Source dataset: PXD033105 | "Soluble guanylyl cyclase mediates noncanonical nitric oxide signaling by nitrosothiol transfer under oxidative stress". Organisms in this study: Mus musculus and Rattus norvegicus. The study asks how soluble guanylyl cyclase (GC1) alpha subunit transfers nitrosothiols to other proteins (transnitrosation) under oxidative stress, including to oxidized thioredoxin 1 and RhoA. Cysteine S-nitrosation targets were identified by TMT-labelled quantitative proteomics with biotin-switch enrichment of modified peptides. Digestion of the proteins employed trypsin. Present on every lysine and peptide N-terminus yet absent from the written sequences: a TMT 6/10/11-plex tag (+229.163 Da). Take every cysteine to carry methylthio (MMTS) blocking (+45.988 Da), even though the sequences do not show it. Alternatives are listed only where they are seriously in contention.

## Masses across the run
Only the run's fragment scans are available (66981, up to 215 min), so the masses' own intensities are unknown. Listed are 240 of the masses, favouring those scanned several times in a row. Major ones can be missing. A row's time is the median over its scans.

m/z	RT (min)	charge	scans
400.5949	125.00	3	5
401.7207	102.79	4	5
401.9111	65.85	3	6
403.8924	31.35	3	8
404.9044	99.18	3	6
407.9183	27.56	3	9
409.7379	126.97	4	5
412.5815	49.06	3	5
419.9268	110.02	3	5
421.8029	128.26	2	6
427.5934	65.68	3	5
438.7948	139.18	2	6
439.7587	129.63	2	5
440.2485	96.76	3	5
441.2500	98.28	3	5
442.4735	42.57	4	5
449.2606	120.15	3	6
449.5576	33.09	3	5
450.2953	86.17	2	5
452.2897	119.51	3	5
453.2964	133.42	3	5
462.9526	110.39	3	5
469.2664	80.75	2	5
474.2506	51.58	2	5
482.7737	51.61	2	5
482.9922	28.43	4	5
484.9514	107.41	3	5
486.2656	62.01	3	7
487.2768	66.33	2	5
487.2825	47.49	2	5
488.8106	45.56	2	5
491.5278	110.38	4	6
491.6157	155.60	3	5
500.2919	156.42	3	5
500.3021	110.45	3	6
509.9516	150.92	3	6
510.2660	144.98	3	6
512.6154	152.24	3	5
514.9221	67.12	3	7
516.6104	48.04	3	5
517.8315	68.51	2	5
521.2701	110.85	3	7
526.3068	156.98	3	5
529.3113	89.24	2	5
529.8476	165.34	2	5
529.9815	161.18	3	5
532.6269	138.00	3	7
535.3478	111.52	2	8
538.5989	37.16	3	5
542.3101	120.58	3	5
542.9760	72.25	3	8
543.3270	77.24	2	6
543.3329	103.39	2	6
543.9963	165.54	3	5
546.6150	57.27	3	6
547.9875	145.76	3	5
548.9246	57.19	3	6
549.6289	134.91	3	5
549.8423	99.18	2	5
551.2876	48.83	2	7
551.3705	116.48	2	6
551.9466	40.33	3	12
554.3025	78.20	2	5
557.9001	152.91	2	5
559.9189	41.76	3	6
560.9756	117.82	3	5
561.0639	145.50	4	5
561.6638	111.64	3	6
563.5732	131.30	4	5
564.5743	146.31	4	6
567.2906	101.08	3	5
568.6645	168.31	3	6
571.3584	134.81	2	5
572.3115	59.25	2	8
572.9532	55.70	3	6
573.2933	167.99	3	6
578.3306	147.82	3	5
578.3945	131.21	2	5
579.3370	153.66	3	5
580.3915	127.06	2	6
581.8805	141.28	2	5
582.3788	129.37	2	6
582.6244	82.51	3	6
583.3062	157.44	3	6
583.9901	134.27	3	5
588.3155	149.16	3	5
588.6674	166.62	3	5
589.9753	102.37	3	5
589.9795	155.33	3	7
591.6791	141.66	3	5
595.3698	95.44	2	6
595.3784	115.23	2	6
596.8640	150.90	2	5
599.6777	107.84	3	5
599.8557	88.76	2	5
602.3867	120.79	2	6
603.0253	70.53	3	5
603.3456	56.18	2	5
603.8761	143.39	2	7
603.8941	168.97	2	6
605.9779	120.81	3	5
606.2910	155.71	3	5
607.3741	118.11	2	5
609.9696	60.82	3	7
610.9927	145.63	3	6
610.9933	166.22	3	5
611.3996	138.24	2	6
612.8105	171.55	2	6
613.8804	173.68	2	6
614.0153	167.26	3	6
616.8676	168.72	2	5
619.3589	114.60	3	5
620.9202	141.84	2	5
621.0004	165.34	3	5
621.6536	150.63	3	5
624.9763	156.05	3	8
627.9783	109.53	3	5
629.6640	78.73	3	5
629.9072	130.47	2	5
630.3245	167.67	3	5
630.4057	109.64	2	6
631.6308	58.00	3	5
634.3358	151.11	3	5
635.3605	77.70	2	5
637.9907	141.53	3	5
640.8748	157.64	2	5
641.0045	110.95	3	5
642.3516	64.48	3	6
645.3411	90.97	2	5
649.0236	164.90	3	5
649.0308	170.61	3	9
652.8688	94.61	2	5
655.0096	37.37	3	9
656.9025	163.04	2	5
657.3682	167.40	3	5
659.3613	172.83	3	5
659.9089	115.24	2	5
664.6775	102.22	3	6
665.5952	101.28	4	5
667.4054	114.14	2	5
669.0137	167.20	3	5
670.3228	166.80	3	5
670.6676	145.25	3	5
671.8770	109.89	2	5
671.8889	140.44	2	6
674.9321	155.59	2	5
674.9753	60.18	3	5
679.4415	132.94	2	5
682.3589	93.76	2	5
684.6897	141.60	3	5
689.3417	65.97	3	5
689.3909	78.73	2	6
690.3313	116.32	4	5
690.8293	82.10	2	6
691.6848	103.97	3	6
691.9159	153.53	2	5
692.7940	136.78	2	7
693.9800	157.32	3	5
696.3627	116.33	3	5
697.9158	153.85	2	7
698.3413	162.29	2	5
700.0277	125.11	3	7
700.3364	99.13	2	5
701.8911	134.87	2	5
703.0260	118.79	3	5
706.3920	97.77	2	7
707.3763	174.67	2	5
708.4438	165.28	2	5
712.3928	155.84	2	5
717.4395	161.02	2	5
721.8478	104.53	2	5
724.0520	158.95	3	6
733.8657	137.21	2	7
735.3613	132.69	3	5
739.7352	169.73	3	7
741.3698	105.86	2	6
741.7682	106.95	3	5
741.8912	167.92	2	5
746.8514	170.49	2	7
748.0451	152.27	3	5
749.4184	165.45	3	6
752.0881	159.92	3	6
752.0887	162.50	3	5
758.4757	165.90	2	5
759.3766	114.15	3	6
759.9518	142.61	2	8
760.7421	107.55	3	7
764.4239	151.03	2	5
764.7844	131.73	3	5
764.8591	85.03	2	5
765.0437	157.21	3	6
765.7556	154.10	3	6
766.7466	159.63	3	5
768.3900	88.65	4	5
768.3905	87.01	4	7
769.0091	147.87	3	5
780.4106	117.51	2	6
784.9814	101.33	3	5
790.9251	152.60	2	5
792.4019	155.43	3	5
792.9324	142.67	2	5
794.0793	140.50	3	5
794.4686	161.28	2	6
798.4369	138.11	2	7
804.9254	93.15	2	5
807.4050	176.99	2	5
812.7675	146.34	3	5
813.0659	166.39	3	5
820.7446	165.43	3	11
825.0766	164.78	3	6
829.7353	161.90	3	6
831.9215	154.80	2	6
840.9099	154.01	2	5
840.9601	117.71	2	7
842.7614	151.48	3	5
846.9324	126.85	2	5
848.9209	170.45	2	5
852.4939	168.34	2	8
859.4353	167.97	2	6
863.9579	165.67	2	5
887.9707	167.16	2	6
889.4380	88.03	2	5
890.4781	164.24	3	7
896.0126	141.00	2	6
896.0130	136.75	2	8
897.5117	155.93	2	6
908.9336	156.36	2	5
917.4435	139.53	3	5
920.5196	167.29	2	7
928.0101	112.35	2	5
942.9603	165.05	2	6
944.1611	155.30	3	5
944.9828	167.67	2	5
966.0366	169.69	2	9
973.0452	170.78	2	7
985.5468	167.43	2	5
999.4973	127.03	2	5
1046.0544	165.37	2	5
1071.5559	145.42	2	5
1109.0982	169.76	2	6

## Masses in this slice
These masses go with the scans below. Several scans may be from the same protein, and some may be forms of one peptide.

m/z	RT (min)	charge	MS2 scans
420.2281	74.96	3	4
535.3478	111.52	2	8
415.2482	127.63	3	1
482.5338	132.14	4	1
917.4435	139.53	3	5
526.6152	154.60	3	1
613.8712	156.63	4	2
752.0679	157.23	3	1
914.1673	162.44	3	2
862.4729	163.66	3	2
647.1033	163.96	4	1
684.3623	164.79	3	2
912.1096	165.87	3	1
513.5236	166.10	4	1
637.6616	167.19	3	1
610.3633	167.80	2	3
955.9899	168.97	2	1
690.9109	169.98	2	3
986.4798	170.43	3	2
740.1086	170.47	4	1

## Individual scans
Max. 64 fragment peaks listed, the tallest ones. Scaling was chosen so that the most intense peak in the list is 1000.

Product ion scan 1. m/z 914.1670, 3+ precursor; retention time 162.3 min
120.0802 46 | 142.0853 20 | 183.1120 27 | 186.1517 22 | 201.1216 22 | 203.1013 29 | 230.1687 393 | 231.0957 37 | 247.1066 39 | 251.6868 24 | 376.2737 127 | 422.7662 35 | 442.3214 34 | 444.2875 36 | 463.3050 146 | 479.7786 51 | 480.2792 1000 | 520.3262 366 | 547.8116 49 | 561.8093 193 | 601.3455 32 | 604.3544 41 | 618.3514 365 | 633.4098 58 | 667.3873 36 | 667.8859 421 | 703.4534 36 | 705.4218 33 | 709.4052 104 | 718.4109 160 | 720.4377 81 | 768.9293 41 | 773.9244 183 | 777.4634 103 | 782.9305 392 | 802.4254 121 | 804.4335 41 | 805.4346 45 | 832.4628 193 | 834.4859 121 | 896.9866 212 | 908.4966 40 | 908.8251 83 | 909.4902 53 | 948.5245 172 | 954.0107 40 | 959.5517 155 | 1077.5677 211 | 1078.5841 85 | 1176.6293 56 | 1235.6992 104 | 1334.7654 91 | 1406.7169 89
Rank 1: EKGADYLVTEVENGGSLGSK
Reliability: 98%
Source protein: Pyruvate kinase PKM (Pkm, P11980, Rattus norvegicus)
Interpreted peaks: 480.2792 b5++ | 667.8859 b8++ | 230.1687 whole tag | 782.9305 b10++ | 520.3262 y3 | 618.3514 b7++ | 896.9866 b12++ | 1077.5677 y9 | 832.4628 b11++ | 561.8093 b6++ | 773.9244 b10-H2O++ | 948.5245 y8 | 718.4109 b9++ | 959.5517 b5 | 463.3050 y2 | 376.2737 y1 | 834.4859 y7 | 1235.6992 b7 | 709.4052 b9-H2O++ | 777.4634 y6 | 1334.7654 b8 | 1406.7169 y12 | 908.8251 prec-NH3+++ 13C | 720.4377 y5 | 633.4098 y4 | 1176.6293 y10 | 954.0107 b13++ | 908.4966 prec-NH3+++ | 231.0957 int TE | 422.7662 b4++ | 601.3455 int KGAD | 203.1013 int TE-CO | 183.1120 int VT-H2O | 201.1216 int VT

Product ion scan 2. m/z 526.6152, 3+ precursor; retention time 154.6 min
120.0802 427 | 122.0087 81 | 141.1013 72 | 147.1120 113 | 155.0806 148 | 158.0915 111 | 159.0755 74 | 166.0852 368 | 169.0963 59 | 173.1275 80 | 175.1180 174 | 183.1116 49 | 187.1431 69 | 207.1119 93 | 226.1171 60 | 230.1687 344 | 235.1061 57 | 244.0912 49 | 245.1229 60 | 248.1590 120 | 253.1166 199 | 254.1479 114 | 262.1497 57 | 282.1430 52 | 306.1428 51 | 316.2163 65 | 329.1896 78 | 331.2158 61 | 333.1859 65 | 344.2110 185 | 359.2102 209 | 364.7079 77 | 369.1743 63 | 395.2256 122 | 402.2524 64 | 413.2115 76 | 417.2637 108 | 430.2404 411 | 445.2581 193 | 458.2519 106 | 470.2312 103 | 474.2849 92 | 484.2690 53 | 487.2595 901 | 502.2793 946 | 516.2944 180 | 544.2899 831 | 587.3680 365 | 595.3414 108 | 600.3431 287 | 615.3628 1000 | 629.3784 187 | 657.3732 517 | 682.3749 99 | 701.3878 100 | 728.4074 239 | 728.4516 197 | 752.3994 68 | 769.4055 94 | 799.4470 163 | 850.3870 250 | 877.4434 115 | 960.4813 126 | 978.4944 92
Rank 1: NTGIICTIGPASR
Reliability: 99%
Source protein: Pyruvate kinase PKM (Pkm, P11980, Rattus norvegicus)
Interpreted peaks: 615.3628 b4 | 502.2793 b3 | 487.2595 y5 | 430.2404 y4 | 587.3680 a4 | 230.1687 whole tag | 600.3431 y6 | 850.3870 y8 | 728.4516 b5 | 445.2581 b2 | 344.2110 b1 | 175.1180 y1 | 155.0806 int GP | 960.4813 b7-H2O | 877.4434 b6 | 158.0915 y1-NH3 | 417.2637 a2 | 470.2312 y5-NH3 | 701.3878 y7 | 207.1119 y4-NH3++ | 474.2849 a3 | 978.4944 b7 | 413.2115 y4-NH3 | 159.0755 int TG | 141.1013 int PA-CO | 333.1859 y3 | 316.2163 a1 | 245.1229 y2-NH3 | 226.1171 int GPA | 169.0963 int PA | 262.1497 y2 | 484.2690 b3-H2O

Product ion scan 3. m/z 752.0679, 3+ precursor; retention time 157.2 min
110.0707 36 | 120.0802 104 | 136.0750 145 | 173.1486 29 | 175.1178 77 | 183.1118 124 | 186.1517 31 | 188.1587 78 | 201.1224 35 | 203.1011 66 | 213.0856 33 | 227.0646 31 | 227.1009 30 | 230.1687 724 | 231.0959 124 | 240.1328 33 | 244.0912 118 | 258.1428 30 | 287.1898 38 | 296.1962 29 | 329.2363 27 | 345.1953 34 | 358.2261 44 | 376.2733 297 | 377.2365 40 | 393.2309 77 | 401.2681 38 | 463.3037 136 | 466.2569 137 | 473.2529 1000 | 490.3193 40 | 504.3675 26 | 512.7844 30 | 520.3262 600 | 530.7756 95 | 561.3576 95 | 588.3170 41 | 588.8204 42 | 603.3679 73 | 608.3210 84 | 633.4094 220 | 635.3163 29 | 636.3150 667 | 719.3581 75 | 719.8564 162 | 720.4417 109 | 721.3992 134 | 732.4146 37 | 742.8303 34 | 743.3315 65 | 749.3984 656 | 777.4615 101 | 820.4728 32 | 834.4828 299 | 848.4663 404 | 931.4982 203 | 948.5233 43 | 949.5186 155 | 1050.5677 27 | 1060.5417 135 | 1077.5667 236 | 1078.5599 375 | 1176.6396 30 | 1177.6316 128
Relative to scan 1, the neutral mass is about 486.30 Da lighter. Shared peaks include scan 1's y3, y4, y5, y6, y7, y8, y9 and y10. Shifted by that mass: scan 1's b5 to 473.2529 (b3 here), b7 to 749.3984 (b5 here), b8 to 848.4663 (b6 here).
Rank 1: GADYLVTEVENGGSLGSK
Reliability: 99%
Source protein: Pyruvate kinase PKM (Pkm, P11980, Rattus norvegicus)
Interpreted peaks: 473.2529 b3 | 230.1687 whole tag | 636.3150 b4 | 749.3984 b5 | 520.3262 y3 | 848.4663 b6 | 1078.5599 b8 | 834.4828 y7 | 376.2733 y1 | 1077.5667 y9 | 633.4094 y4 | 931.4982 b7-H2O | 949.5186 b7 | 136.0750 imm. Y | 466.2569 y8-NH3++ | 463.3037 y2 | 1060.5417 b8-H2O | 721.3992 a5 | 1177.6316 b9 | 231.0959 int TE | 183.1118 int VT-H2O | 244.0912 int EN | 720.4417 y5 | 777.4615 y6 | 530.7756 y9-NH3++ | 608.3210 a4 | 203.1011 int TE-CO | 358.2261 b2 | 948.5233 y8 | 588.8204 y10++ | 287.1898 b1 | 201.1224 int VT | 240.1328 int GSL-H2O | 213.0856 int TE-H2O | 820.4728 a6 | 258.1428 int GSL | 1176.6396 y10

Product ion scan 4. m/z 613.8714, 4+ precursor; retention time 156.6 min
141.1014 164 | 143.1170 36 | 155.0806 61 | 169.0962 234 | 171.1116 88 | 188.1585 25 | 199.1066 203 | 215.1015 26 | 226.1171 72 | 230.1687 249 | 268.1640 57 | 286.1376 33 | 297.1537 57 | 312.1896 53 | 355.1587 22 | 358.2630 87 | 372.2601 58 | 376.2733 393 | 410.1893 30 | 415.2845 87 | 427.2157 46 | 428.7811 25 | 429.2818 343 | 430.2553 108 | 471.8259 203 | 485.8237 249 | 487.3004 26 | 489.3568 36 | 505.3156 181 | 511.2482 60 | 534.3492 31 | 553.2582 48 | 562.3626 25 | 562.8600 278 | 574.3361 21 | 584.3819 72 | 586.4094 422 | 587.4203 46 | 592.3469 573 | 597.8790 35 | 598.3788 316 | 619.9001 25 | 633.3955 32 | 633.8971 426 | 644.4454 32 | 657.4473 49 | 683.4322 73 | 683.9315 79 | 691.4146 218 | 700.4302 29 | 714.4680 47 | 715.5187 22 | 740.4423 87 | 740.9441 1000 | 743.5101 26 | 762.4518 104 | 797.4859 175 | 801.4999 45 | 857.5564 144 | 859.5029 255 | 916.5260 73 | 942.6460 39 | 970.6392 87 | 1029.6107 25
Rank 1: KGVNLPGAAVDLPAVSEK
Reliability: 99%
Source protein: Pyruvate kinase PKM (Pkm, P11980, Rattus norvegicus)
Interpreted peaks: 740.9441 b11++ | 592.3469 y3 | 633.8971 b9++ | 376.2733 y1 | 429.2818 b4++ | 598.3788 b8++ | 562.8600 b7++ | 859.5029 y6 | 230.1687 whole tag | 485.8237 b5++ | 169.0962 int PA | 691.4146 y4 | 505.3156 y2 | 797.4859 b12++ | 141.1014 int PA-CO | 857.5564 b4 | 430.2553 y6++ | 762.4518 y5 | 171.1116 int AV | 970.6392 b5 | 358.2630 y1-H2O | 683.9315 b10++ 13C | 683.4322 b10++ | 226.1171 int PGA | 155.0806 int PG | 511.2482 int PGAAVD | 372.2601 b3++ | 268.1640 int LPG | 297.1537 int PGAA | 587.4203 b1 | 942.6460 a5 | 143.1170 int AV-CO | 286.1376 int AVD | 644.4454 b2 | 534.3492 b6++ | 215.1015 int VD | 487.3004 y2-H2O | 743.5101 b3 | 715.5187 a3 | 574.3361 y3-H2O

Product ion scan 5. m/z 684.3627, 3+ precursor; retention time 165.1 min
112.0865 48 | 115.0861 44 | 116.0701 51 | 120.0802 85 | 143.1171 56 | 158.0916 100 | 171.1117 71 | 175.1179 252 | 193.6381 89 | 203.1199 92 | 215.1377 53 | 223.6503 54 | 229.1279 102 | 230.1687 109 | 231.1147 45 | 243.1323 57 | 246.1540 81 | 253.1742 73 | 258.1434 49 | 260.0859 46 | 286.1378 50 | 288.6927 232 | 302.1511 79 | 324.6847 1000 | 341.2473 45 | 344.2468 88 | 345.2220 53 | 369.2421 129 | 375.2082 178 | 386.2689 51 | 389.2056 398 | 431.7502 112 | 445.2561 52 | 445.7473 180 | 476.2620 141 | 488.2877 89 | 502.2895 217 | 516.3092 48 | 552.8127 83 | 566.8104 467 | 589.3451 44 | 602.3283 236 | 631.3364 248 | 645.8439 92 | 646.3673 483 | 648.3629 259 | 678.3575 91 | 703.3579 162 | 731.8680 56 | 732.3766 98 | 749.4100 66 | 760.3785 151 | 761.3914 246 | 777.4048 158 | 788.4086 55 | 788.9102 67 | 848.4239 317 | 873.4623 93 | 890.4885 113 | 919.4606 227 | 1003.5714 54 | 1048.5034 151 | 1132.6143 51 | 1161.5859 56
Rank 1: RFDEILEASDGIMVAR
Reliability: 99%
Source protein: Pyruvate kinase PKM (Pkm, P11980, Rattus norvegicus)
Interpreted peaks: 324.6847 b3++ | 646.3673 y6 | 566.8104 b7++ | 389.2056 b4++ | 848.4239 y8 | 648.3629 b3 | 175.1179 y1 | 631.3364 b3-NH3 | 761.3914 y7 | 602.3283 b8++ | 919.4606 y9 | 502.2895 b6++ | 445.7473 b5++ | 703.3579 b10++ | 777.4048 b4 | 760.3785 b4-NH3 | 1048.5034 y10 | 476.2620 y4 | 890.4885 b5 | 230.1687 whole tag | 229.1279 y2-NH3 | 158.0916 y1-NH3 | 873.4623 b5-NH3 | 203.1199 int MV-CO | 645.8439 b9++ | 678.3575 prec-H2O+++ | 193.6381 b1++ | 120.0802 imm. F | 246.1540 y2 | 302.1511 int GIM | 171.1117 int GI | 788.9102 b12++ 13C | 749.4100 a4 | 243.1323 int EI | 143.1171 int GI-CO | 1161.5859 y11 | 731.8680 b11++ | 788.4086 b12++ | 1003.5714 b6 | 215.1377 int EI-CO | 345.2220 y3 | 1132.6143 b7 | 386.2689 b1 | 286.1378 int DGI | 112.0865 imm. R-NH3 | 516.3092 b2-NH3 | 260.0859 int SDG | 231.1147 int MV | 589.3451 y5

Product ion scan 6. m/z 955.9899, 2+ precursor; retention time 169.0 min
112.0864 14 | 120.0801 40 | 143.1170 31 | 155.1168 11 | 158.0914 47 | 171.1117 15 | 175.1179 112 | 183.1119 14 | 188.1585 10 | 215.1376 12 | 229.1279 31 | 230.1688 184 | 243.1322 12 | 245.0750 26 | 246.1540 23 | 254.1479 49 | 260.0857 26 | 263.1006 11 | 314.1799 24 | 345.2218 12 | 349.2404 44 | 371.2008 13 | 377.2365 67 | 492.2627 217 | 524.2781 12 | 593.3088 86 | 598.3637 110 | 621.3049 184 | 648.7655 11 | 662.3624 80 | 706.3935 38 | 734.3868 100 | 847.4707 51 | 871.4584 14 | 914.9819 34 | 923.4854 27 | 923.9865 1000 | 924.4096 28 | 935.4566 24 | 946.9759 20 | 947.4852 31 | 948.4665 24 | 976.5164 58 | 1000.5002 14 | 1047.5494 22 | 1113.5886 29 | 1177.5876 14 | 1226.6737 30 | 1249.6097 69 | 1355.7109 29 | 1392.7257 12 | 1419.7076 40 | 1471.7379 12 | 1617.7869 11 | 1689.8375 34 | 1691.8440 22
Against scan 5, this peptide measures about 140.10 Da lighter. Shared peaks include scan 5's y1, y2 and y3.
Rank 1: FDEILEASDGIM[Oxidation]VAR
Reliability: 99%
Source protein: Pyruvate kinase PKM (Pkm, P11980, Rattus norvegicus)
Interpreted peaks: 923.9865 prec-CH4SO++ | 492.2627 b2 | 230.1688 whole tag | 621.3049 b3 | 175.1179 y1 | 598.3637 y6-CH4SO | 734.3868 b4 | 593.3088 a3 | 662.3624 y6 | 1249.6097 b9 | 377.2365 b1 | 976.5164 b6 | 847.4707 b5 | 158.0914 y1-NH3 | 349.2404 a1 | 120.0801 imm. F | 1419.7076 b11 | 706.3935 a4 | 143.1170 int GI-CO | 229.1279 y2-NH3 | 947.4852 prec-H2O++ 13C | 1226.6737 y12-CH4SO | 1113.5886 y11-CH4SO | 1355.7109 y13-CH4SO | 245.0750 int DE | 260.0857 int SDG | 935.4566 y9 | 246.1540 y2 | 1047.5494 b7 | 946.9759 prec-H2O++ | 171.1117 int GI | 871.4584 y9-CH4SO | 1177.5876 y11 | 112.0864 imm. R-NH3 | 1000.5002 y10-CH4SO | 215.1376 int EI-CO | 345.2218 y3 | 243.1322 int EI

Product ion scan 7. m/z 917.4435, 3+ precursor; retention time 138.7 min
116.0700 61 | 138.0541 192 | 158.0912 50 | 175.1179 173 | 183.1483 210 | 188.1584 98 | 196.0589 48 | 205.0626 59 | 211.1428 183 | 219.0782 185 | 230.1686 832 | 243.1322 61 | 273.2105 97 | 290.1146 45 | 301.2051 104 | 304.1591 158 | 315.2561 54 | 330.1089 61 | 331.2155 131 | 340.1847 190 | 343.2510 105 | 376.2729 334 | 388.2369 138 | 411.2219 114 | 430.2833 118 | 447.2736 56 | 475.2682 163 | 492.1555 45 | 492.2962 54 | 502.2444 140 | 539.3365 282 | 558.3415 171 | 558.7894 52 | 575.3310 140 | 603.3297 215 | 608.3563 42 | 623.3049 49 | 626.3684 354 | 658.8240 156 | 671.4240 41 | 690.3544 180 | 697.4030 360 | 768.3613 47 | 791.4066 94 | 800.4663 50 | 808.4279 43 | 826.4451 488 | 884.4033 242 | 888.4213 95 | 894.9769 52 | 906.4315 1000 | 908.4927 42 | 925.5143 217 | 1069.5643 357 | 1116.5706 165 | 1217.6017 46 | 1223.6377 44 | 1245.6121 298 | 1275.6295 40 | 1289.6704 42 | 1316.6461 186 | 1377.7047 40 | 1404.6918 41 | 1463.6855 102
Rank 1: ASSQSTDPLEAM[Oxidation]AM[Oxidation]GSVEASYK
Reliability: 99%
Source protein: Pyruvate kinase PKM (Pkm, P11980, Rattus norvegicus)
Interpreted peaks: 906.4315 b7 | 230.1686 whole tag | 826.4451 y5 | 697.4030 y4 | 1069.5643 y8 | 626.3684 y3 | 376.2729 y1 | 1245.6121 b10 | 539.3365 y2 | 925.5143 y6 | 603.3297 b4 | 183.1483 int PL-CO | 340.1847 int PLE | 1316.6461 b11 | 219.0782 int AM[Oxidation] | 211.1428 int PL | 690.3544 b5 | 1116.5706 b9 | 475.2682 b3 | 575.3310 a4 | 388.2369 b2 | 411.2219 int PLEA | 301.2051 b1 | 1463.6855 b12 | 273.2105 a1 | 888.4213 b7-H2O | 791.4066 b6 | 243.1322 int LE | 205.0626 int M[Oxidation]G | 447.2736 a3 | 290.1146 int AM[Oxidation]A | 1223.6377 y10-CH4SO | 808.4279 y5-H2O | 908.4927 y6-NH3 | 608.3563 y3-H2O

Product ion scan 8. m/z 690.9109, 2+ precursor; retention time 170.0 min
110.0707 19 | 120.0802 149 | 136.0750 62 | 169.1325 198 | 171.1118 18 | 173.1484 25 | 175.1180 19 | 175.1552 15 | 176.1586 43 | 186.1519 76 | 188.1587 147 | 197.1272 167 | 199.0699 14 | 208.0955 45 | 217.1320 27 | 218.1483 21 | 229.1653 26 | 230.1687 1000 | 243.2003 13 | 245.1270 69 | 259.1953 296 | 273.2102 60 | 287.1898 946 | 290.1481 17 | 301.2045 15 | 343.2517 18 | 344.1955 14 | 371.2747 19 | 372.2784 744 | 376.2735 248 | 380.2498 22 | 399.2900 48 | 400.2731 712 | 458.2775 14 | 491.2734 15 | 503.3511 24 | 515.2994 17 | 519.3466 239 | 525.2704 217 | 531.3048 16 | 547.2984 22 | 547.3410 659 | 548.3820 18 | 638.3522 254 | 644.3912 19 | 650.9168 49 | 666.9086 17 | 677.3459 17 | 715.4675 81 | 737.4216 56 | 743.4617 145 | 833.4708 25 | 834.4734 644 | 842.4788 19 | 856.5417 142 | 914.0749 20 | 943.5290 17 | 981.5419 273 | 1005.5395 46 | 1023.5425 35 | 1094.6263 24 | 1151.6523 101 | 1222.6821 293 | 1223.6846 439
Rank 1: GIFPVLCK
Reliability: 99%
Source protein: Pyruvate kinase PKM (Pkm, P11980, Rattus norvegicus)
Interpreted peaks: 230.1687 whole tag | 287.1898 b1 | 372.2784 a2 | 400.2731 b2 | 547.3410 b3 | 834.4734 y5 | 259.1953 a1 | 981.5419 y6 | 638.3522 y3 | 376.2735 y1 | 519.3466 a3 | 525.2704 y2 | 169.1325 int PV-CO | 197.1272 int PV | 120.0802 imm. F | 743.4617 b5 | 856.5417 b6 | 715.4675 a5 | 245.1270 int FP | 737.4216 y4 | 1005.5395 b7 | 217.1320 int FP-CO | 1094.6263 y7 | 644.3912 b4 | 491.2734 y6++ | 344.1955 int FPV

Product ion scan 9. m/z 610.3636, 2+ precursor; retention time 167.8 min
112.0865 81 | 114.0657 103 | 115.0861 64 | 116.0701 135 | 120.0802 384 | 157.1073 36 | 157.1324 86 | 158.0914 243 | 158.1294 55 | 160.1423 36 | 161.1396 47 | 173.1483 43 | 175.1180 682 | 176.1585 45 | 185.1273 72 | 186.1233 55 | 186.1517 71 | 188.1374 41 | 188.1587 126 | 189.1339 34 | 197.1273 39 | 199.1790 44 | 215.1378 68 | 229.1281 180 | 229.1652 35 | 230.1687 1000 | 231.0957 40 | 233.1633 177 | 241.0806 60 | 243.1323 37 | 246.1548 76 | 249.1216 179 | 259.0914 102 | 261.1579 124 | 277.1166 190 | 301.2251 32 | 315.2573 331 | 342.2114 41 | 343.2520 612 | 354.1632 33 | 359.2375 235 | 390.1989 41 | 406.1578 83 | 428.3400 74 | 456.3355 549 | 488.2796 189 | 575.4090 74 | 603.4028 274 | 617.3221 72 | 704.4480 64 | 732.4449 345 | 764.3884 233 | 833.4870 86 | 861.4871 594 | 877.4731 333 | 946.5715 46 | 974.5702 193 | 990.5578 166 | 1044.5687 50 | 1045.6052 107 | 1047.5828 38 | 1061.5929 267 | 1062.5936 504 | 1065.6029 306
Rank 1: LLFEELAR
Reliability: 99%
Source protein: Pyruvate kinase PKM (Pkm, P11980, Rattus norvegicus)
Interpreted peaks: 230.1687 whole tag | 175.1180 y1 | 343.2520 b1 | 861.4871 b5 | 456.3355 b2 | 120.0802 imm. F | 732.4449 b4 | 877.4731 y7 | 315.2573 a1 | 603.4028 b3 | 158.0914 y1-NH3 | 359.2375 y3 | 764.3884 y6 | 974.5702 b6 | 277.1166 int FE | 488.2796 y4 | 229.1281 y2-NH3 | 249.1216 int FE-CO | 233.1633 int LF-CO | 261.1579 int LF | 1045.6052 b7 | 259.0914 int EE | 833.4870 a5 | 157.1324 int LA-CO | 406.1578 int FEE | 112.0865 imm. R-NH3 | 246.1548 y2 | 428.3400 a2 | 575.4090 a3 | 617.3221 y5 | 185.1273 int LA | 215.1378 int EL-CO | 704.4480 a4 | 241.0806 int EE-H2O | 946.5715 a6 | 390.1989 int LFE | 342.2114 y3-NH3 | 231.0957 int EE-CO | 243.1323 int EL | 157.1073 y1-H2O

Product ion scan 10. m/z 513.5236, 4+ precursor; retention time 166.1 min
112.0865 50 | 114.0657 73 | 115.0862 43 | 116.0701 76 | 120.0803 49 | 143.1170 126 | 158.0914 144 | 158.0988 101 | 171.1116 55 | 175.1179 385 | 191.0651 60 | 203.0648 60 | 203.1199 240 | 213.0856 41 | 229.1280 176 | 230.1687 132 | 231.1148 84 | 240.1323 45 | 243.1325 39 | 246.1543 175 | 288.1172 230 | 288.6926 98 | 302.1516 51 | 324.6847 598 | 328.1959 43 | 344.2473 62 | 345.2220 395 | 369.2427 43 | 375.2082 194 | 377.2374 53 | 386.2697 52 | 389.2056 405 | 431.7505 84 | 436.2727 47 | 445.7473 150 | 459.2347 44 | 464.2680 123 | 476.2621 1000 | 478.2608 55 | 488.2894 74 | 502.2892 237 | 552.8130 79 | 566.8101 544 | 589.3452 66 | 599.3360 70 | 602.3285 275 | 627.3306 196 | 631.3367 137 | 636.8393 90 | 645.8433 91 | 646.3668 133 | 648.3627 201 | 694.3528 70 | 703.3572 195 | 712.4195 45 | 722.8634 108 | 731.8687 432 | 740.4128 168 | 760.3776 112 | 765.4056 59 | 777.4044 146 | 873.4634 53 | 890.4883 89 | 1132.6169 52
Same neutral mass as scan 5, in a different charge state. Recurring here: scan 5's b10++, b11++, y1, y2, y3, y4, y5 and y6.
Rank 1: RFDEILEASDGIMVAR
Reliability: 99%
Source protein: Pyruvate kinase PKM (Pkm, P11980, Rattus norvegicus)
Interpreted peaks: 476.2621 y4 | 324.6847 b3++ | 566.8101 b7++ | 731.8687 b11++ | 389.2056 b4++ | 345.2220 y3 | 175.1179 y1 | 602.3285 b8++ | 203.1199 int MV-CO | 502.2892 b6++ | 288.1172 int EAS | 648.3627 b3 | 703.3572 b10++ | 229.1280 y2-NH3 | 246.1543 y2 | 445.7473 b5++ | 777.4044 b4 | 158.0914 y1-NH3 | 631.3367 b3-NH3 | 646.3668 y6 | 230.1687 whole tag | 143.1170 int GI-CO | 760.3776 b4-NH3 | 722.8634 b11-H2O++ | 645.8433 b9++ | 636.8393 b9-H2O++ | 890.4883 b5 | 231.1148 int MV | 694.3528 b10-H2O++ | 589.3452 y5 | 203.0648 int SD | 171.1116 int GI | 873.4634 b5-NH3 | 1132.6169 b7 | 386.2697 b1 | 302.1516 int GIM | 112.0865 imm. R-NH3 | 120.0803 imm. F | 459.2347 y4-NH3 | 328.1959 y3-NH3 | 243.1325 int EI

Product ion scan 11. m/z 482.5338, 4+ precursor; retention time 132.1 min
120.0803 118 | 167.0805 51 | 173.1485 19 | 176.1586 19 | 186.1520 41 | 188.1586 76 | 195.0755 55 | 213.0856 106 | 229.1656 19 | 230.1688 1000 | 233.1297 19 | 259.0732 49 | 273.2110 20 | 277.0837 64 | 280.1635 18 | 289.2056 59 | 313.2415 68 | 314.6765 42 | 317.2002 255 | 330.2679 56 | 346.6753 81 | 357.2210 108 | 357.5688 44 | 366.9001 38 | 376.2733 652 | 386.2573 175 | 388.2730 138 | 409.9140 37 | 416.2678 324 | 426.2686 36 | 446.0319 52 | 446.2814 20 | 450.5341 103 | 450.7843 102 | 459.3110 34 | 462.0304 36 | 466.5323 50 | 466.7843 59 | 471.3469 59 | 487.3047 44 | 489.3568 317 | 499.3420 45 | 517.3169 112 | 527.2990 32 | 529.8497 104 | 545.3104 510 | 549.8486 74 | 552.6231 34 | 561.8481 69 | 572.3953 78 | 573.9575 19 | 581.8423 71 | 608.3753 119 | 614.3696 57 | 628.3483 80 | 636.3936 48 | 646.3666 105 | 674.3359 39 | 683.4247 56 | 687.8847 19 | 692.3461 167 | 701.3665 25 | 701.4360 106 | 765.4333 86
Rank 1: SVEM[Oxidation]LKEM[Oxidation]IK
Reliability: 99%
Source protein: Pyruvate kinase PKM (Pkm, P11980, Rattus norvegicus)
Interpreted peaks: 230.1688 whole tag | 376.2733 y1 | 545.3104 b3 | 416.2678 b2 | 489.3568 y2 | 317.2002 b1 | 692.3461 b4 | 388.2730 a2 | 517.3169 a3 | 701.4360 y4-CH4SO | 646.3666 b7++ | 529.8497 y5-CH4SO++ | 765.4333 y4 | 628.3483 b4-CH4SO | 572.3953 y3-CH4SO | 581.8423 b6++ | 561.8481 y5++ | 277.0837 int EM[Oxidation] | 471.3469 y2-H2O | 289.2056 a1 | 466.7843 prec-CH4SO++++ 13C | 466.5323 prec-CH4SO++++ | 259.0732 int EM[Oxidation]-H2O | 636.3936 y3 | 487.3047 int KE | 674.3359 b4-H2O | 459.3110 int KE-CO | 527.2990 b3-H2O

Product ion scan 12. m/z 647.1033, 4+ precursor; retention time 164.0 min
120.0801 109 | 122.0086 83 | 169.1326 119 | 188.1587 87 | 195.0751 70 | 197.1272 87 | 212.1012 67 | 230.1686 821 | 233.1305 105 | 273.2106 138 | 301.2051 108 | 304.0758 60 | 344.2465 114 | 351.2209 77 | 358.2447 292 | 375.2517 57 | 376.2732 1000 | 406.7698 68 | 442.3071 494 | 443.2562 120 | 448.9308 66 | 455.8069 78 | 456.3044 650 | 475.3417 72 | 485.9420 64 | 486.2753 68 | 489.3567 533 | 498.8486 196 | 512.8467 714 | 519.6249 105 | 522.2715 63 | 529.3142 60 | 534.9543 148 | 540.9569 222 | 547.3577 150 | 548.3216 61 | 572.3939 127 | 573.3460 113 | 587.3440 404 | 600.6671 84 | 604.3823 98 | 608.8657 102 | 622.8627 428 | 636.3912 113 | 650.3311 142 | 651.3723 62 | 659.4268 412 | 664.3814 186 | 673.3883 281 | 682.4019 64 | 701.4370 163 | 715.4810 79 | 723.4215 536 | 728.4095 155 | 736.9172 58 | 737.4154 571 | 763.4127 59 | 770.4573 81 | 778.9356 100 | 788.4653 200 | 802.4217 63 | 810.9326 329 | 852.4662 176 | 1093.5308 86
Rank 1: AGKPVICATQM[Oxidation]LESM[Oxidation]IK
Reliability: 99%
Source protein: Pyruvate kinase PKM (Pkm, P11980, Rattus norvegicus)
Interpreted peaks: 376.2732 y1 | 230.1686 whole tag | 512.8467 b6++ | 456.3044 b5++ | 737.4154 b10++ | 723.4215 y4 | 489.3567 y2 | 622.8627 b8++ | 659.4268 y4-CH4SO | 587.3440 b7++ | 810.9326 b11++ | 358.2447 b3++ | 673.3883 b9++ | 788.4653 y5-CH4SO | 664.3814 b9-H2O++ | 852.4662 y5 | 728.4095 b10-H2O++ | 273.2106 a1 | 572.3939 y3-CH4SO | 169.1326 int PV-CO | 636.3912 y3 | 301.2051 b1 | 197.1272 int PV | 715.4810 b3 | 406.7698 b4++ | 802.4217 b11-NH3++

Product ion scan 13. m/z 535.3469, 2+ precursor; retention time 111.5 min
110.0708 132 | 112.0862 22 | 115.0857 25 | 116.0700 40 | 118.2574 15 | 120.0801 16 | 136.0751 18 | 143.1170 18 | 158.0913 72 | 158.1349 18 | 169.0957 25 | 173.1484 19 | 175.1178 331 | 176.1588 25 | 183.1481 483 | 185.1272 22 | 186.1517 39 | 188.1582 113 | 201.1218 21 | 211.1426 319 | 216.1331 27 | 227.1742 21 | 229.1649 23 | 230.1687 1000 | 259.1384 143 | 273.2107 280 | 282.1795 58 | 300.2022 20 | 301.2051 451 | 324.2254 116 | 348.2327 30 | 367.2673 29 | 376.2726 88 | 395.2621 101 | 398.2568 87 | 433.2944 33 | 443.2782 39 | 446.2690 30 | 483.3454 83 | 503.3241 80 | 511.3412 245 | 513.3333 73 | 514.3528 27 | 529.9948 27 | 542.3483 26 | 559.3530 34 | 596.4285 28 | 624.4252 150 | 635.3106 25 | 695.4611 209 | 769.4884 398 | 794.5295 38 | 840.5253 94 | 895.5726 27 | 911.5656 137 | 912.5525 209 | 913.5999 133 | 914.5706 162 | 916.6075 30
Rank 1: APIIAVTR
Reliability: 99%
Source protein: Pyruvate kinase PKM (Pkm, P11980, Rattus norvegicus)
Interpreted peaks: 230.1687 whole tag | 301.2051 b1 | 769.4884 y7 | 175.1178 y1 | 273.2107 a1 | 511.3412 b3 | 695.4611 b5 | 624.4252 b4 | 259.1384 y2-NH3 | 324.2254 int PII | 395.2621 int PIIA | 398.2568 b2 | 483.3454 a3 | 158.0913 y1-NH3 | 794.5295 b6 | 559.3530 y5 | 446.2690 y4 | 596.4285 a4 | 895.5726 b7 | 112.0862 imm. R-NH3

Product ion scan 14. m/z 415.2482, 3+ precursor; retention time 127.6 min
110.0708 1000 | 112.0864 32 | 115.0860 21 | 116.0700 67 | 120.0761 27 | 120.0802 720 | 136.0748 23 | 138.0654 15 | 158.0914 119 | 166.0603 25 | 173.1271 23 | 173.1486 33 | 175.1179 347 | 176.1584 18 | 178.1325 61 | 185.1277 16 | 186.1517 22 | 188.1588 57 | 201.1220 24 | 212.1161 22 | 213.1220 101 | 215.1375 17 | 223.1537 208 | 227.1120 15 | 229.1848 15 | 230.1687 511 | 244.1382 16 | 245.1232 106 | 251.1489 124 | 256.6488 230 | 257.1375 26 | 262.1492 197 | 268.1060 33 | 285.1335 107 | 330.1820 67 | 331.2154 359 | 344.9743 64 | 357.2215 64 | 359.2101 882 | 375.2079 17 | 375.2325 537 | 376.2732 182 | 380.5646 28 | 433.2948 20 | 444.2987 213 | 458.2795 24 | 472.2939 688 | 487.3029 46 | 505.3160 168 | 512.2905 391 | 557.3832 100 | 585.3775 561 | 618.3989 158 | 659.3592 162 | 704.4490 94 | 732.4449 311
Rank 1: ELLFHISR
Reliability: 99%
Source protein: Caspase-8 (Casp8, Q9JHX4, Rattus norvegicus)
Interpreted peaks: 110.0708 imm. H | 359.2101 b1 | 120.0802 imm. F | 472.2939 b2 | 585.3775 b3 | 375.2325 y3 | 230.1687 whole tag | 512.2905 y4 | 331.2154 a1 | 175.1179 y1 | 732.4449 b4 | 256.6488 y4++ | 444.2987 a2 | 223.1537 int HI-CO | 262.1492 y2 | 659.3592 y5 | 251.1489 int HI | 158.0914 y1-NH3 | 285.1335 int FH | 245.1232 y2-NH3 | 557.3832 a3 | 704.4490 a4 | 330.1820 y5++ | 357.2215 y3-H2O | 112.0864 imm. R-NH3 | 257.1375 int FH-CO | 201.1220 int IS | 173.1271 int IS-CO | 244.1382 y2-H2O

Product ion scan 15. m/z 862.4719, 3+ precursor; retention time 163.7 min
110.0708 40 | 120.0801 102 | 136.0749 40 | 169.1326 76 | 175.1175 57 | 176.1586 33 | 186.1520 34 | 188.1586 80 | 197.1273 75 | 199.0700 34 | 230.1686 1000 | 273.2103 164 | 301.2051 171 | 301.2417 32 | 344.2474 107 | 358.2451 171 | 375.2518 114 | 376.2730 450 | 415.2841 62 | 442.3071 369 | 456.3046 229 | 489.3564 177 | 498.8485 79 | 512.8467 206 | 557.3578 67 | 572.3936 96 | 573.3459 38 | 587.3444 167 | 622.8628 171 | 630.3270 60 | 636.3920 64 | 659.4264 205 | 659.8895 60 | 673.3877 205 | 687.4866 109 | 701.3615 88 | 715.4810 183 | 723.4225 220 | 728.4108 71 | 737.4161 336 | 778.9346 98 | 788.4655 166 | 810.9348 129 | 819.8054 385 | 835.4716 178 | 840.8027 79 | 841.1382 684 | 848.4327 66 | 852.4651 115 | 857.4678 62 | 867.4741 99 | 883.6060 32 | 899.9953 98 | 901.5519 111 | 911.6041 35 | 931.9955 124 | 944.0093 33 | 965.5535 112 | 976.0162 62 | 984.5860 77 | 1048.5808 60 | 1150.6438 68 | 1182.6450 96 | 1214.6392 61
Same neutral mass as scan 12, in a different charge state and at about the same time. Shared peaks include that scan's b9++, b10++, b11++, y1, y2, y3, y4 and y5.
Rank 1: AGKPVICATQM[Oxidation]LESM[Oxidation]IK
Reliability: 99%
Source protein: Pyruvate kinase PKM (Pkm, P11980, Rattus norvegicus)
Interpreted peaks: 230.1686 whole tag | 841.1382 prec-CH4SO+++ | 376.2730 y1 | 737.4161 b10++ | 456.3046 b5++ | 723.4225 y4 | 512.8467 b6++ | 659.4264 y4-CH4SO | 673.3877 b9++ | 715.4810 b3 | 489.3564 y2 | 358.2451 b3++ | 301.2051 b1 | 622.8628 b8++ | 587.3444 b7++ | 788.4655 y5-CH4SO | 273.2103 a1 | 810.9348 b11++ | 931.9955 b13++ | 852.4651 y5 | 965.5535 y6 | 901.5519 y6-CH4SO | 687.4866 a3 | 867.4741 b12++ | 572.3936 y3-CH4SO | 169.1326 int PV-CO | 197.1273 int PV | 728.4108 b10-H2O++ | 636.3920 y3 | 415.2841 int GK | 1048.5808 y7-CH4SO | 911.6041 b5 | 883.6060 a5

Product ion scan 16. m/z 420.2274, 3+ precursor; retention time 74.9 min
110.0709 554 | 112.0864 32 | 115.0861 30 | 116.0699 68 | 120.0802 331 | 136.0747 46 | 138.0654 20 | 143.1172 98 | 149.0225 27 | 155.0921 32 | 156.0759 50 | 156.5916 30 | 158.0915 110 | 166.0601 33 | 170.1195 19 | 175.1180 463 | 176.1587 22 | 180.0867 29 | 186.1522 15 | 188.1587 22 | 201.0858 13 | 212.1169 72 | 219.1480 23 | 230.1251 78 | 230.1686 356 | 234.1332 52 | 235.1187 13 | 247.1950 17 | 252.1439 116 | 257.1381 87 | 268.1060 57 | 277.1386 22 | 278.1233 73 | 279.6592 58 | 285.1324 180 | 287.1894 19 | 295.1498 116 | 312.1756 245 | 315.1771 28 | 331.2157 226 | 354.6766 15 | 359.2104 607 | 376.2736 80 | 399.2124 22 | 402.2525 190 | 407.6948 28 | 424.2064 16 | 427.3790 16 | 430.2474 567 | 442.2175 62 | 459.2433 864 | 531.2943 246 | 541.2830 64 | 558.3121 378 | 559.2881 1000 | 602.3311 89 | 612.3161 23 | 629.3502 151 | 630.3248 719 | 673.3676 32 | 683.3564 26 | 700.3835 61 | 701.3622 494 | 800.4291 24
Rank 1: EAEAAVFHR
Reliability: 99%
Source protein: Pyruvate kinase PKM (Pkm, P11980, Rattus norvegicus)
Interpreted peaks: 559.2881 b3 | 459.2433 y3 | 630.3248 b4 | 359.2104 b1 | 430.2474 b2 | 110.0709 imm. H | 701.3622 b5 | 175.1180 y1 | 558.3121 y4 | 230.1686 whole tag | 120.0802 imm. F | 531.2943 a3 | 312.1756 y2 | 331.2157 a1 | 402.2525 a2 | 285.1324 int FH | 629.3502 y5 | 295.1498 y2-NH3 | 158.0915 y1-NH3 | 602.3311 a4 | 257.1381 int FH-CO | 230.1251 y3++ | 541.2830 b3-H2O | 442.2175 y3-NH3 | 700.3835 y6 | 279.6592 y4++ | 234.1332 y6+++ | 673.3676 a5 | 112.0864 imm. R-NH3 | 156.5916 y2++ | 315.1771 y5++ | 683.3564 b5-H2O | 800.4291 b6 | 612.3161 b4-H2O | 201.0858 int AE

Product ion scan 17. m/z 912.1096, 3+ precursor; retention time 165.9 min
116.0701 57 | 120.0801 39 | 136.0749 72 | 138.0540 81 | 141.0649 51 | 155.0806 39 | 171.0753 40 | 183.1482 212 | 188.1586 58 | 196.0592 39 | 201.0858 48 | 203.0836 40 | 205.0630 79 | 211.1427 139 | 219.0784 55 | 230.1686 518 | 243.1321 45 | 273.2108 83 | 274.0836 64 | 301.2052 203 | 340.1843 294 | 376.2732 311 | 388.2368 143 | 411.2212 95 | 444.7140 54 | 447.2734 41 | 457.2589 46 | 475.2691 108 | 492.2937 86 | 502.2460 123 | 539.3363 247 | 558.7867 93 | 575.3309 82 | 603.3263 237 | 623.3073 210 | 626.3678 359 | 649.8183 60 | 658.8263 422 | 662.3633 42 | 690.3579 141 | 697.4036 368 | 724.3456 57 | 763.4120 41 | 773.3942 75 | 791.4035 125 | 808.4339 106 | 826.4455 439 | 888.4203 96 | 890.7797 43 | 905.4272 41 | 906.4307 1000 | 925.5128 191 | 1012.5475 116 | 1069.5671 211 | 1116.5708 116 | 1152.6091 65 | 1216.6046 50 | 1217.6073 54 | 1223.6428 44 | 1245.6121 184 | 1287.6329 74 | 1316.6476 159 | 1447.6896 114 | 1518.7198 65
Relative to scan 7, the neutral mass is about 16.00 Da lighter. Recurring here: scan 7's b11, y1, y2, y3, y4, y5, y6 and y8. Shifted by that mass: scan 7's b12 to 1447.6896.
Rank 1: ASSQSTDPLEAMAM[Oxidation]GSVEASYK
Reliability: 99%
Source protein: Pyruvate kinase PKM (Pkm, P11980, Rattus norvegicus)
Interpreted peaks: 906.4307 b7 | 230.1686 whole tag | 826.4455 y5 | 697.4036 y4 | 626.3678 y3 | 376.2732 y1 | 340.1843 int PLE | 539.3363 y2 | 603.3263 b4 | 183.1482 int PL-CO | 1069.5671 y8 | 301.2052 b1 | 925.5128 y6 | 1245.6121 b10 | 1316.6476 b11 | 388.2368 b2 | 690.3579 b5 | 211.1427 int PL | 791.4035 b6 | 1116.5708 b9 | 1012.5475 y7 | 1447.6896 b12 | 475.2691 b3 | 808.4339 y5-H2O | 888.4203 b7-H2O | 411.2212 int PLEA | 273.2108 a1 | 575.3309 a4 | 205.0630 int M[Oxidation]G | 773.3942 b6-H2O | 1287.6329 y10 | 136.0749 imm. Y | 1518.7198 b13 | 1152.6091 y9-CH4SO | 219.0784 int AM[Oxidation] | 1217.6073 a10 | 1216.6046 y9 | 201.0858 int EA | 457.2589 b3-H2O | 243.1321 int LE | 1223.6428 y10-CH4SO | 890.7797 prec-CH4SO+++ | 662.3633 a5 | 447.2734 a3 | 763.4120 a6 | 203.0836 int AM

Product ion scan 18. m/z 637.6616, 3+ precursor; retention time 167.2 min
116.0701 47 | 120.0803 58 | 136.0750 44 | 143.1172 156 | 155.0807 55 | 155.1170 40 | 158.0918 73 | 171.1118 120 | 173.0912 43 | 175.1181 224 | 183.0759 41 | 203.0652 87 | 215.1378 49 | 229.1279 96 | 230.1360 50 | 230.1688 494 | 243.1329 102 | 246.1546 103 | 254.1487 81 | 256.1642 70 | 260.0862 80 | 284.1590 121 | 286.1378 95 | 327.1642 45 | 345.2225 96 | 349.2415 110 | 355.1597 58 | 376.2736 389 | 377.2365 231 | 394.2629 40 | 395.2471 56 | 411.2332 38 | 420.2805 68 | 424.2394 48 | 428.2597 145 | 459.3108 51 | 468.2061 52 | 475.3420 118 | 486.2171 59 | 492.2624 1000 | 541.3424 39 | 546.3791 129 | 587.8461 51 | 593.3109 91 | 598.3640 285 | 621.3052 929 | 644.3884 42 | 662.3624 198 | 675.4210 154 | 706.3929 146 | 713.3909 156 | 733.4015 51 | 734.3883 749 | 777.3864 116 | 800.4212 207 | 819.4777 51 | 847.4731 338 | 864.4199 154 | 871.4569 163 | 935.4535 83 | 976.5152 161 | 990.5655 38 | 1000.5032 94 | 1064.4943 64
Same neutral mass as scan 6, in a different charge state, but 2 min earlier. The peaks in common include scan 6's b4, b5, b6, y1, y2, y3, y6 and y9.
Rank 1: FDEILEASDGIM[Oxidation]VAR
Reliability: 98%
Source protein: Pyruvate kinase PKM (Pkm, P11980, Rattus norvegicus)
Interpreted peaks: 492.2624 b2 | 621.3052 b3 | 734.3883 b4 | 230.1688 whole tag | 847.4731 b5 | 598.3640 y6-CH4SO | 377.2365 b1 | 175.1181 y1 | 800.4212 y8-CH4SO | 662.3624 y6 | 871.4569 y9-CH4SO | 976.5152 b6 | 143.1172 int GI-CO | 713.3909 y7-CH4SO | 864.4199 y8 | 706.3929 a4 | 428.2597 y4-CH4SO | 171.1118 int GI | 777.3864 y7 | 349.2415 a1 | 246.1546 y2 | 243.1329 int EI | 345.2225 y3 | 229.1279 y2-NH3 | 286.1378 int DGI | 1000.5032 y10-CH4SO | 593.3109 a3 | 203.0652 int SD | 935.4535 y9 | 260.0862 int SDG | 158.0918 y1-NH3 | 1064.4943 y10 | 120.0803 imm. F | 819.4777 a5 | 215.1378 int EI-CO | 541.3424 y5-CH4SO

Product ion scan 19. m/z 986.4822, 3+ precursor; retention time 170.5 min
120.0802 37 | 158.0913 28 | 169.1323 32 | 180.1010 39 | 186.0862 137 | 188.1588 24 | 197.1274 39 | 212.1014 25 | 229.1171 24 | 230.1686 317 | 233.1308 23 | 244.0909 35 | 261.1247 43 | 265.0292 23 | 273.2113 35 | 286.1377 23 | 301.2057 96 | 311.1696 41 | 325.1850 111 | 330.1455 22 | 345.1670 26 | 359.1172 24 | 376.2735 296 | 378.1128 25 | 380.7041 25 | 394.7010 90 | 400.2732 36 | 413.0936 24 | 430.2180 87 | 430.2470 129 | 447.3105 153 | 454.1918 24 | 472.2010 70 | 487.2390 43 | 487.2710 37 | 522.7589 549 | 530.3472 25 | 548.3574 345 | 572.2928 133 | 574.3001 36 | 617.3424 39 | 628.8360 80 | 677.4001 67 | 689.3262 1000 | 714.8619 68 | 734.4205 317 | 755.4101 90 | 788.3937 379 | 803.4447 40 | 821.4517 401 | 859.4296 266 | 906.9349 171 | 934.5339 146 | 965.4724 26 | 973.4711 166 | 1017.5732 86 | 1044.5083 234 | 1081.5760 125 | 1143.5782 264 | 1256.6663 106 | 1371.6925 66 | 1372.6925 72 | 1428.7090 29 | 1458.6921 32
Rank 1: AEGSDVANAVLDGADCIM[Oxidation]LSGETAK
Reliability: 99%
Source protein: Pyruvate kinase PKM (Pkm, P11980, Rattus norvegicus)
Interpreted peaks: 689.3262 b5 | 821.4517 y6 | 788.3937 b6 | 548.3574 y3 | 230.1686 whole tag | 734.4205 y5 | 376.2735 y1 | 859.4296 b7 | 1143.5782 b10 | 1044.5083 b9 | 973.4711 b8 | 447.3105 y2 | 934.5339 y7 | 186.0862 int AN | 430.2470 b2 | 1081.5760 y8 | 1256.6663 b11 | 301.2057 b1 | 1017.5732 y8-CH4SO | 1372.6925 b12 13C | 677.4001 y4 | 1371.6925 b12 | 261.1247 int IM[Oxidation] | 803.4447 y6-H2O | 487.2710 b3 | 574.3001 b4 | 244.0909 int DGA | 273.2113 a1 | 1428.7090 b13 | 158.0913 int AN-CO | 378.1128 int DCI | 530.3472 y3-H2O | 359.1172 int DGAD | 229.1171 int LD | 286.1377 int DVA | 233.1308 int IM[Oxidation]-CO | 265.0292 int DC

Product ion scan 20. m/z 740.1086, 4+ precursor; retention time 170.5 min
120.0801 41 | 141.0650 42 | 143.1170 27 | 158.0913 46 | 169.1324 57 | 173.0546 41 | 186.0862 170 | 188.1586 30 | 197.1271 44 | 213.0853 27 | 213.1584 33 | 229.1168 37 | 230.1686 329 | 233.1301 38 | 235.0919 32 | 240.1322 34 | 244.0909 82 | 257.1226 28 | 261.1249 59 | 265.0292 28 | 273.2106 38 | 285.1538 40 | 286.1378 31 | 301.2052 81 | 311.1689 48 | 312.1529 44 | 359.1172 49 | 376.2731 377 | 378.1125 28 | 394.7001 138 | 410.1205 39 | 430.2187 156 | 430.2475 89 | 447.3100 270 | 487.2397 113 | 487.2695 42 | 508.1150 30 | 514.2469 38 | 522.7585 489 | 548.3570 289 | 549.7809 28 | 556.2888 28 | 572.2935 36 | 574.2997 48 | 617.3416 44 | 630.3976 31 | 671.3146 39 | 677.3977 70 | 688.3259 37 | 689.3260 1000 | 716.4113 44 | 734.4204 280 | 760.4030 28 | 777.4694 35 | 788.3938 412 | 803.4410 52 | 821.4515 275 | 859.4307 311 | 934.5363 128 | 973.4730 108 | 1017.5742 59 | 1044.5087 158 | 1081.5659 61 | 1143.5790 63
The same neutral mass as scan 19, at another charge and at about the same time. The peaks in common include that scan's y1, y2, y3, y4, y5, y6, y7 and y8.
Rank 1: AEGSDVANAVLDGADCIM[Oxidation]LSGETAK
Reliability: 99%
Source protein: Pyruvate kinase PKM (Pkm, P11980, Rattus norvegicus)
Interpreted peaks: 689.3260 b5 | 788.3938 b6 | 376.2731 y1 | 230.1686 whole tag | 859.4307 b7 | 548.3570 y3 | 734.4204 y5 | 821.4515 y6 | 447.3100 y2 | 186.0862 int AN | 1044.5087 b9 | 934.5363 y7 | 973.4730 b8 | 430.2475 b2 | 244.0909 int DGA | 301.2052 b1 | 677.3977 y4 | 1143.5790 b10 | 1081.5659 y8 | 261.1249 int IM[Oxidation] | 1017.5742 y8-CH4SO | 803.4410 y6-H2O | 359.1172 int DGAD | 574.2997 b4 | 158.0913 int AN-CO | 716.4113 y5-H2O | 487.2695 b3 | 173.0546 int DG | 285.1538 int VAN | 410.1205 int CIM[Oxidation] | 671.3146 b5-H2O | 273.2106 a1 | 233.1301 int IM[Oxidation]-CO | 229.1168 int LD | 213.1584 int VL | 286.1378 int DVA | 556.2888 b4-H2O | 378.1125 int DCI | 760.4030 a6 | 265.0292 int DC | 257.1226 int ANA

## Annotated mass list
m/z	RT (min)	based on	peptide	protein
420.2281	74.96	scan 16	EAEAAVFHR	Pkm
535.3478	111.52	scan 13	APIIAVTR	Pkm
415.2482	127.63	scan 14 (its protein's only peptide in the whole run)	ELLFHISR	Casp8 (rests on one peptide)
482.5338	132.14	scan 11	SVEM[Oxidation]LKEM[Oxidation]IK	Pkm
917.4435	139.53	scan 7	ASSQSTDPLEAM[Oxidation]AM[Oxidation]GSVEASYK	Pkm
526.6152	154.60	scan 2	NTGIICTIGPASR	Pkm
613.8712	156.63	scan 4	KGVNLPGAAVDLPAVSEK	Pkm
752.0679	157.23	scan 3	GADYLVTEVENGGSLGSK	Pkm
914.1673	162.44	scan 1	EKGADYLVTEVENGGSLGSK	Pkm
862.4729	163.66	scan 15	AGKPVICATQM[Oxidation]LESM[Oxidation]IK	Pkm
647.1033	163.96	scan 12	AGKPVICATQM[Oxidation]LESM[Oxidation]IK	Pkm
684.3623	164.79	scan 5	RFDEILEASDGIMVAR	Pkm
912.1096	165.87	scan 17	ASSQSTDPLEAMAM[Oxidation]GSVEASYK	Pkm
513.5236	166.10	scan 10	RFDEILEASDGIMVAR	Pkm
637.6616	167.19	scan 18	FDEILEASDGIM[Oxidation]VAR	Pkm
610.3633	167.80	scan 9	LLFEELAR	Pkm
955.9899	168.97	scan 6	FDEILEASDGIM[Oxidation]VAR	Pkm
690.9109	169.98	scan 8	GIFPVLCK	Pkm
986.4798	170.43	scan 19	AEGSDVANAVLDGADCIM[Oxidation]LSGETAK	Pkm
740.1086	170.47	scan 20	AEGSDVANAVLDGADCIM[Oxidation]LSGETAK	Pkm

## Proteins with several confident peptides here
- Scans 1, 2, 3, 4, 5, 6, 7, 8, 9, 10, 11, 12, 13, 15, 16, 17, 18, 19 and 20: 14 peptides of Pyruvate kinase PKM (Pkm, P11980, Rattus norvegicus). These scans cover residues 44-66, 187-224, 279-294, 320-336, 343-367, 384-422, 448-455 and 468-475 of its 531 residues.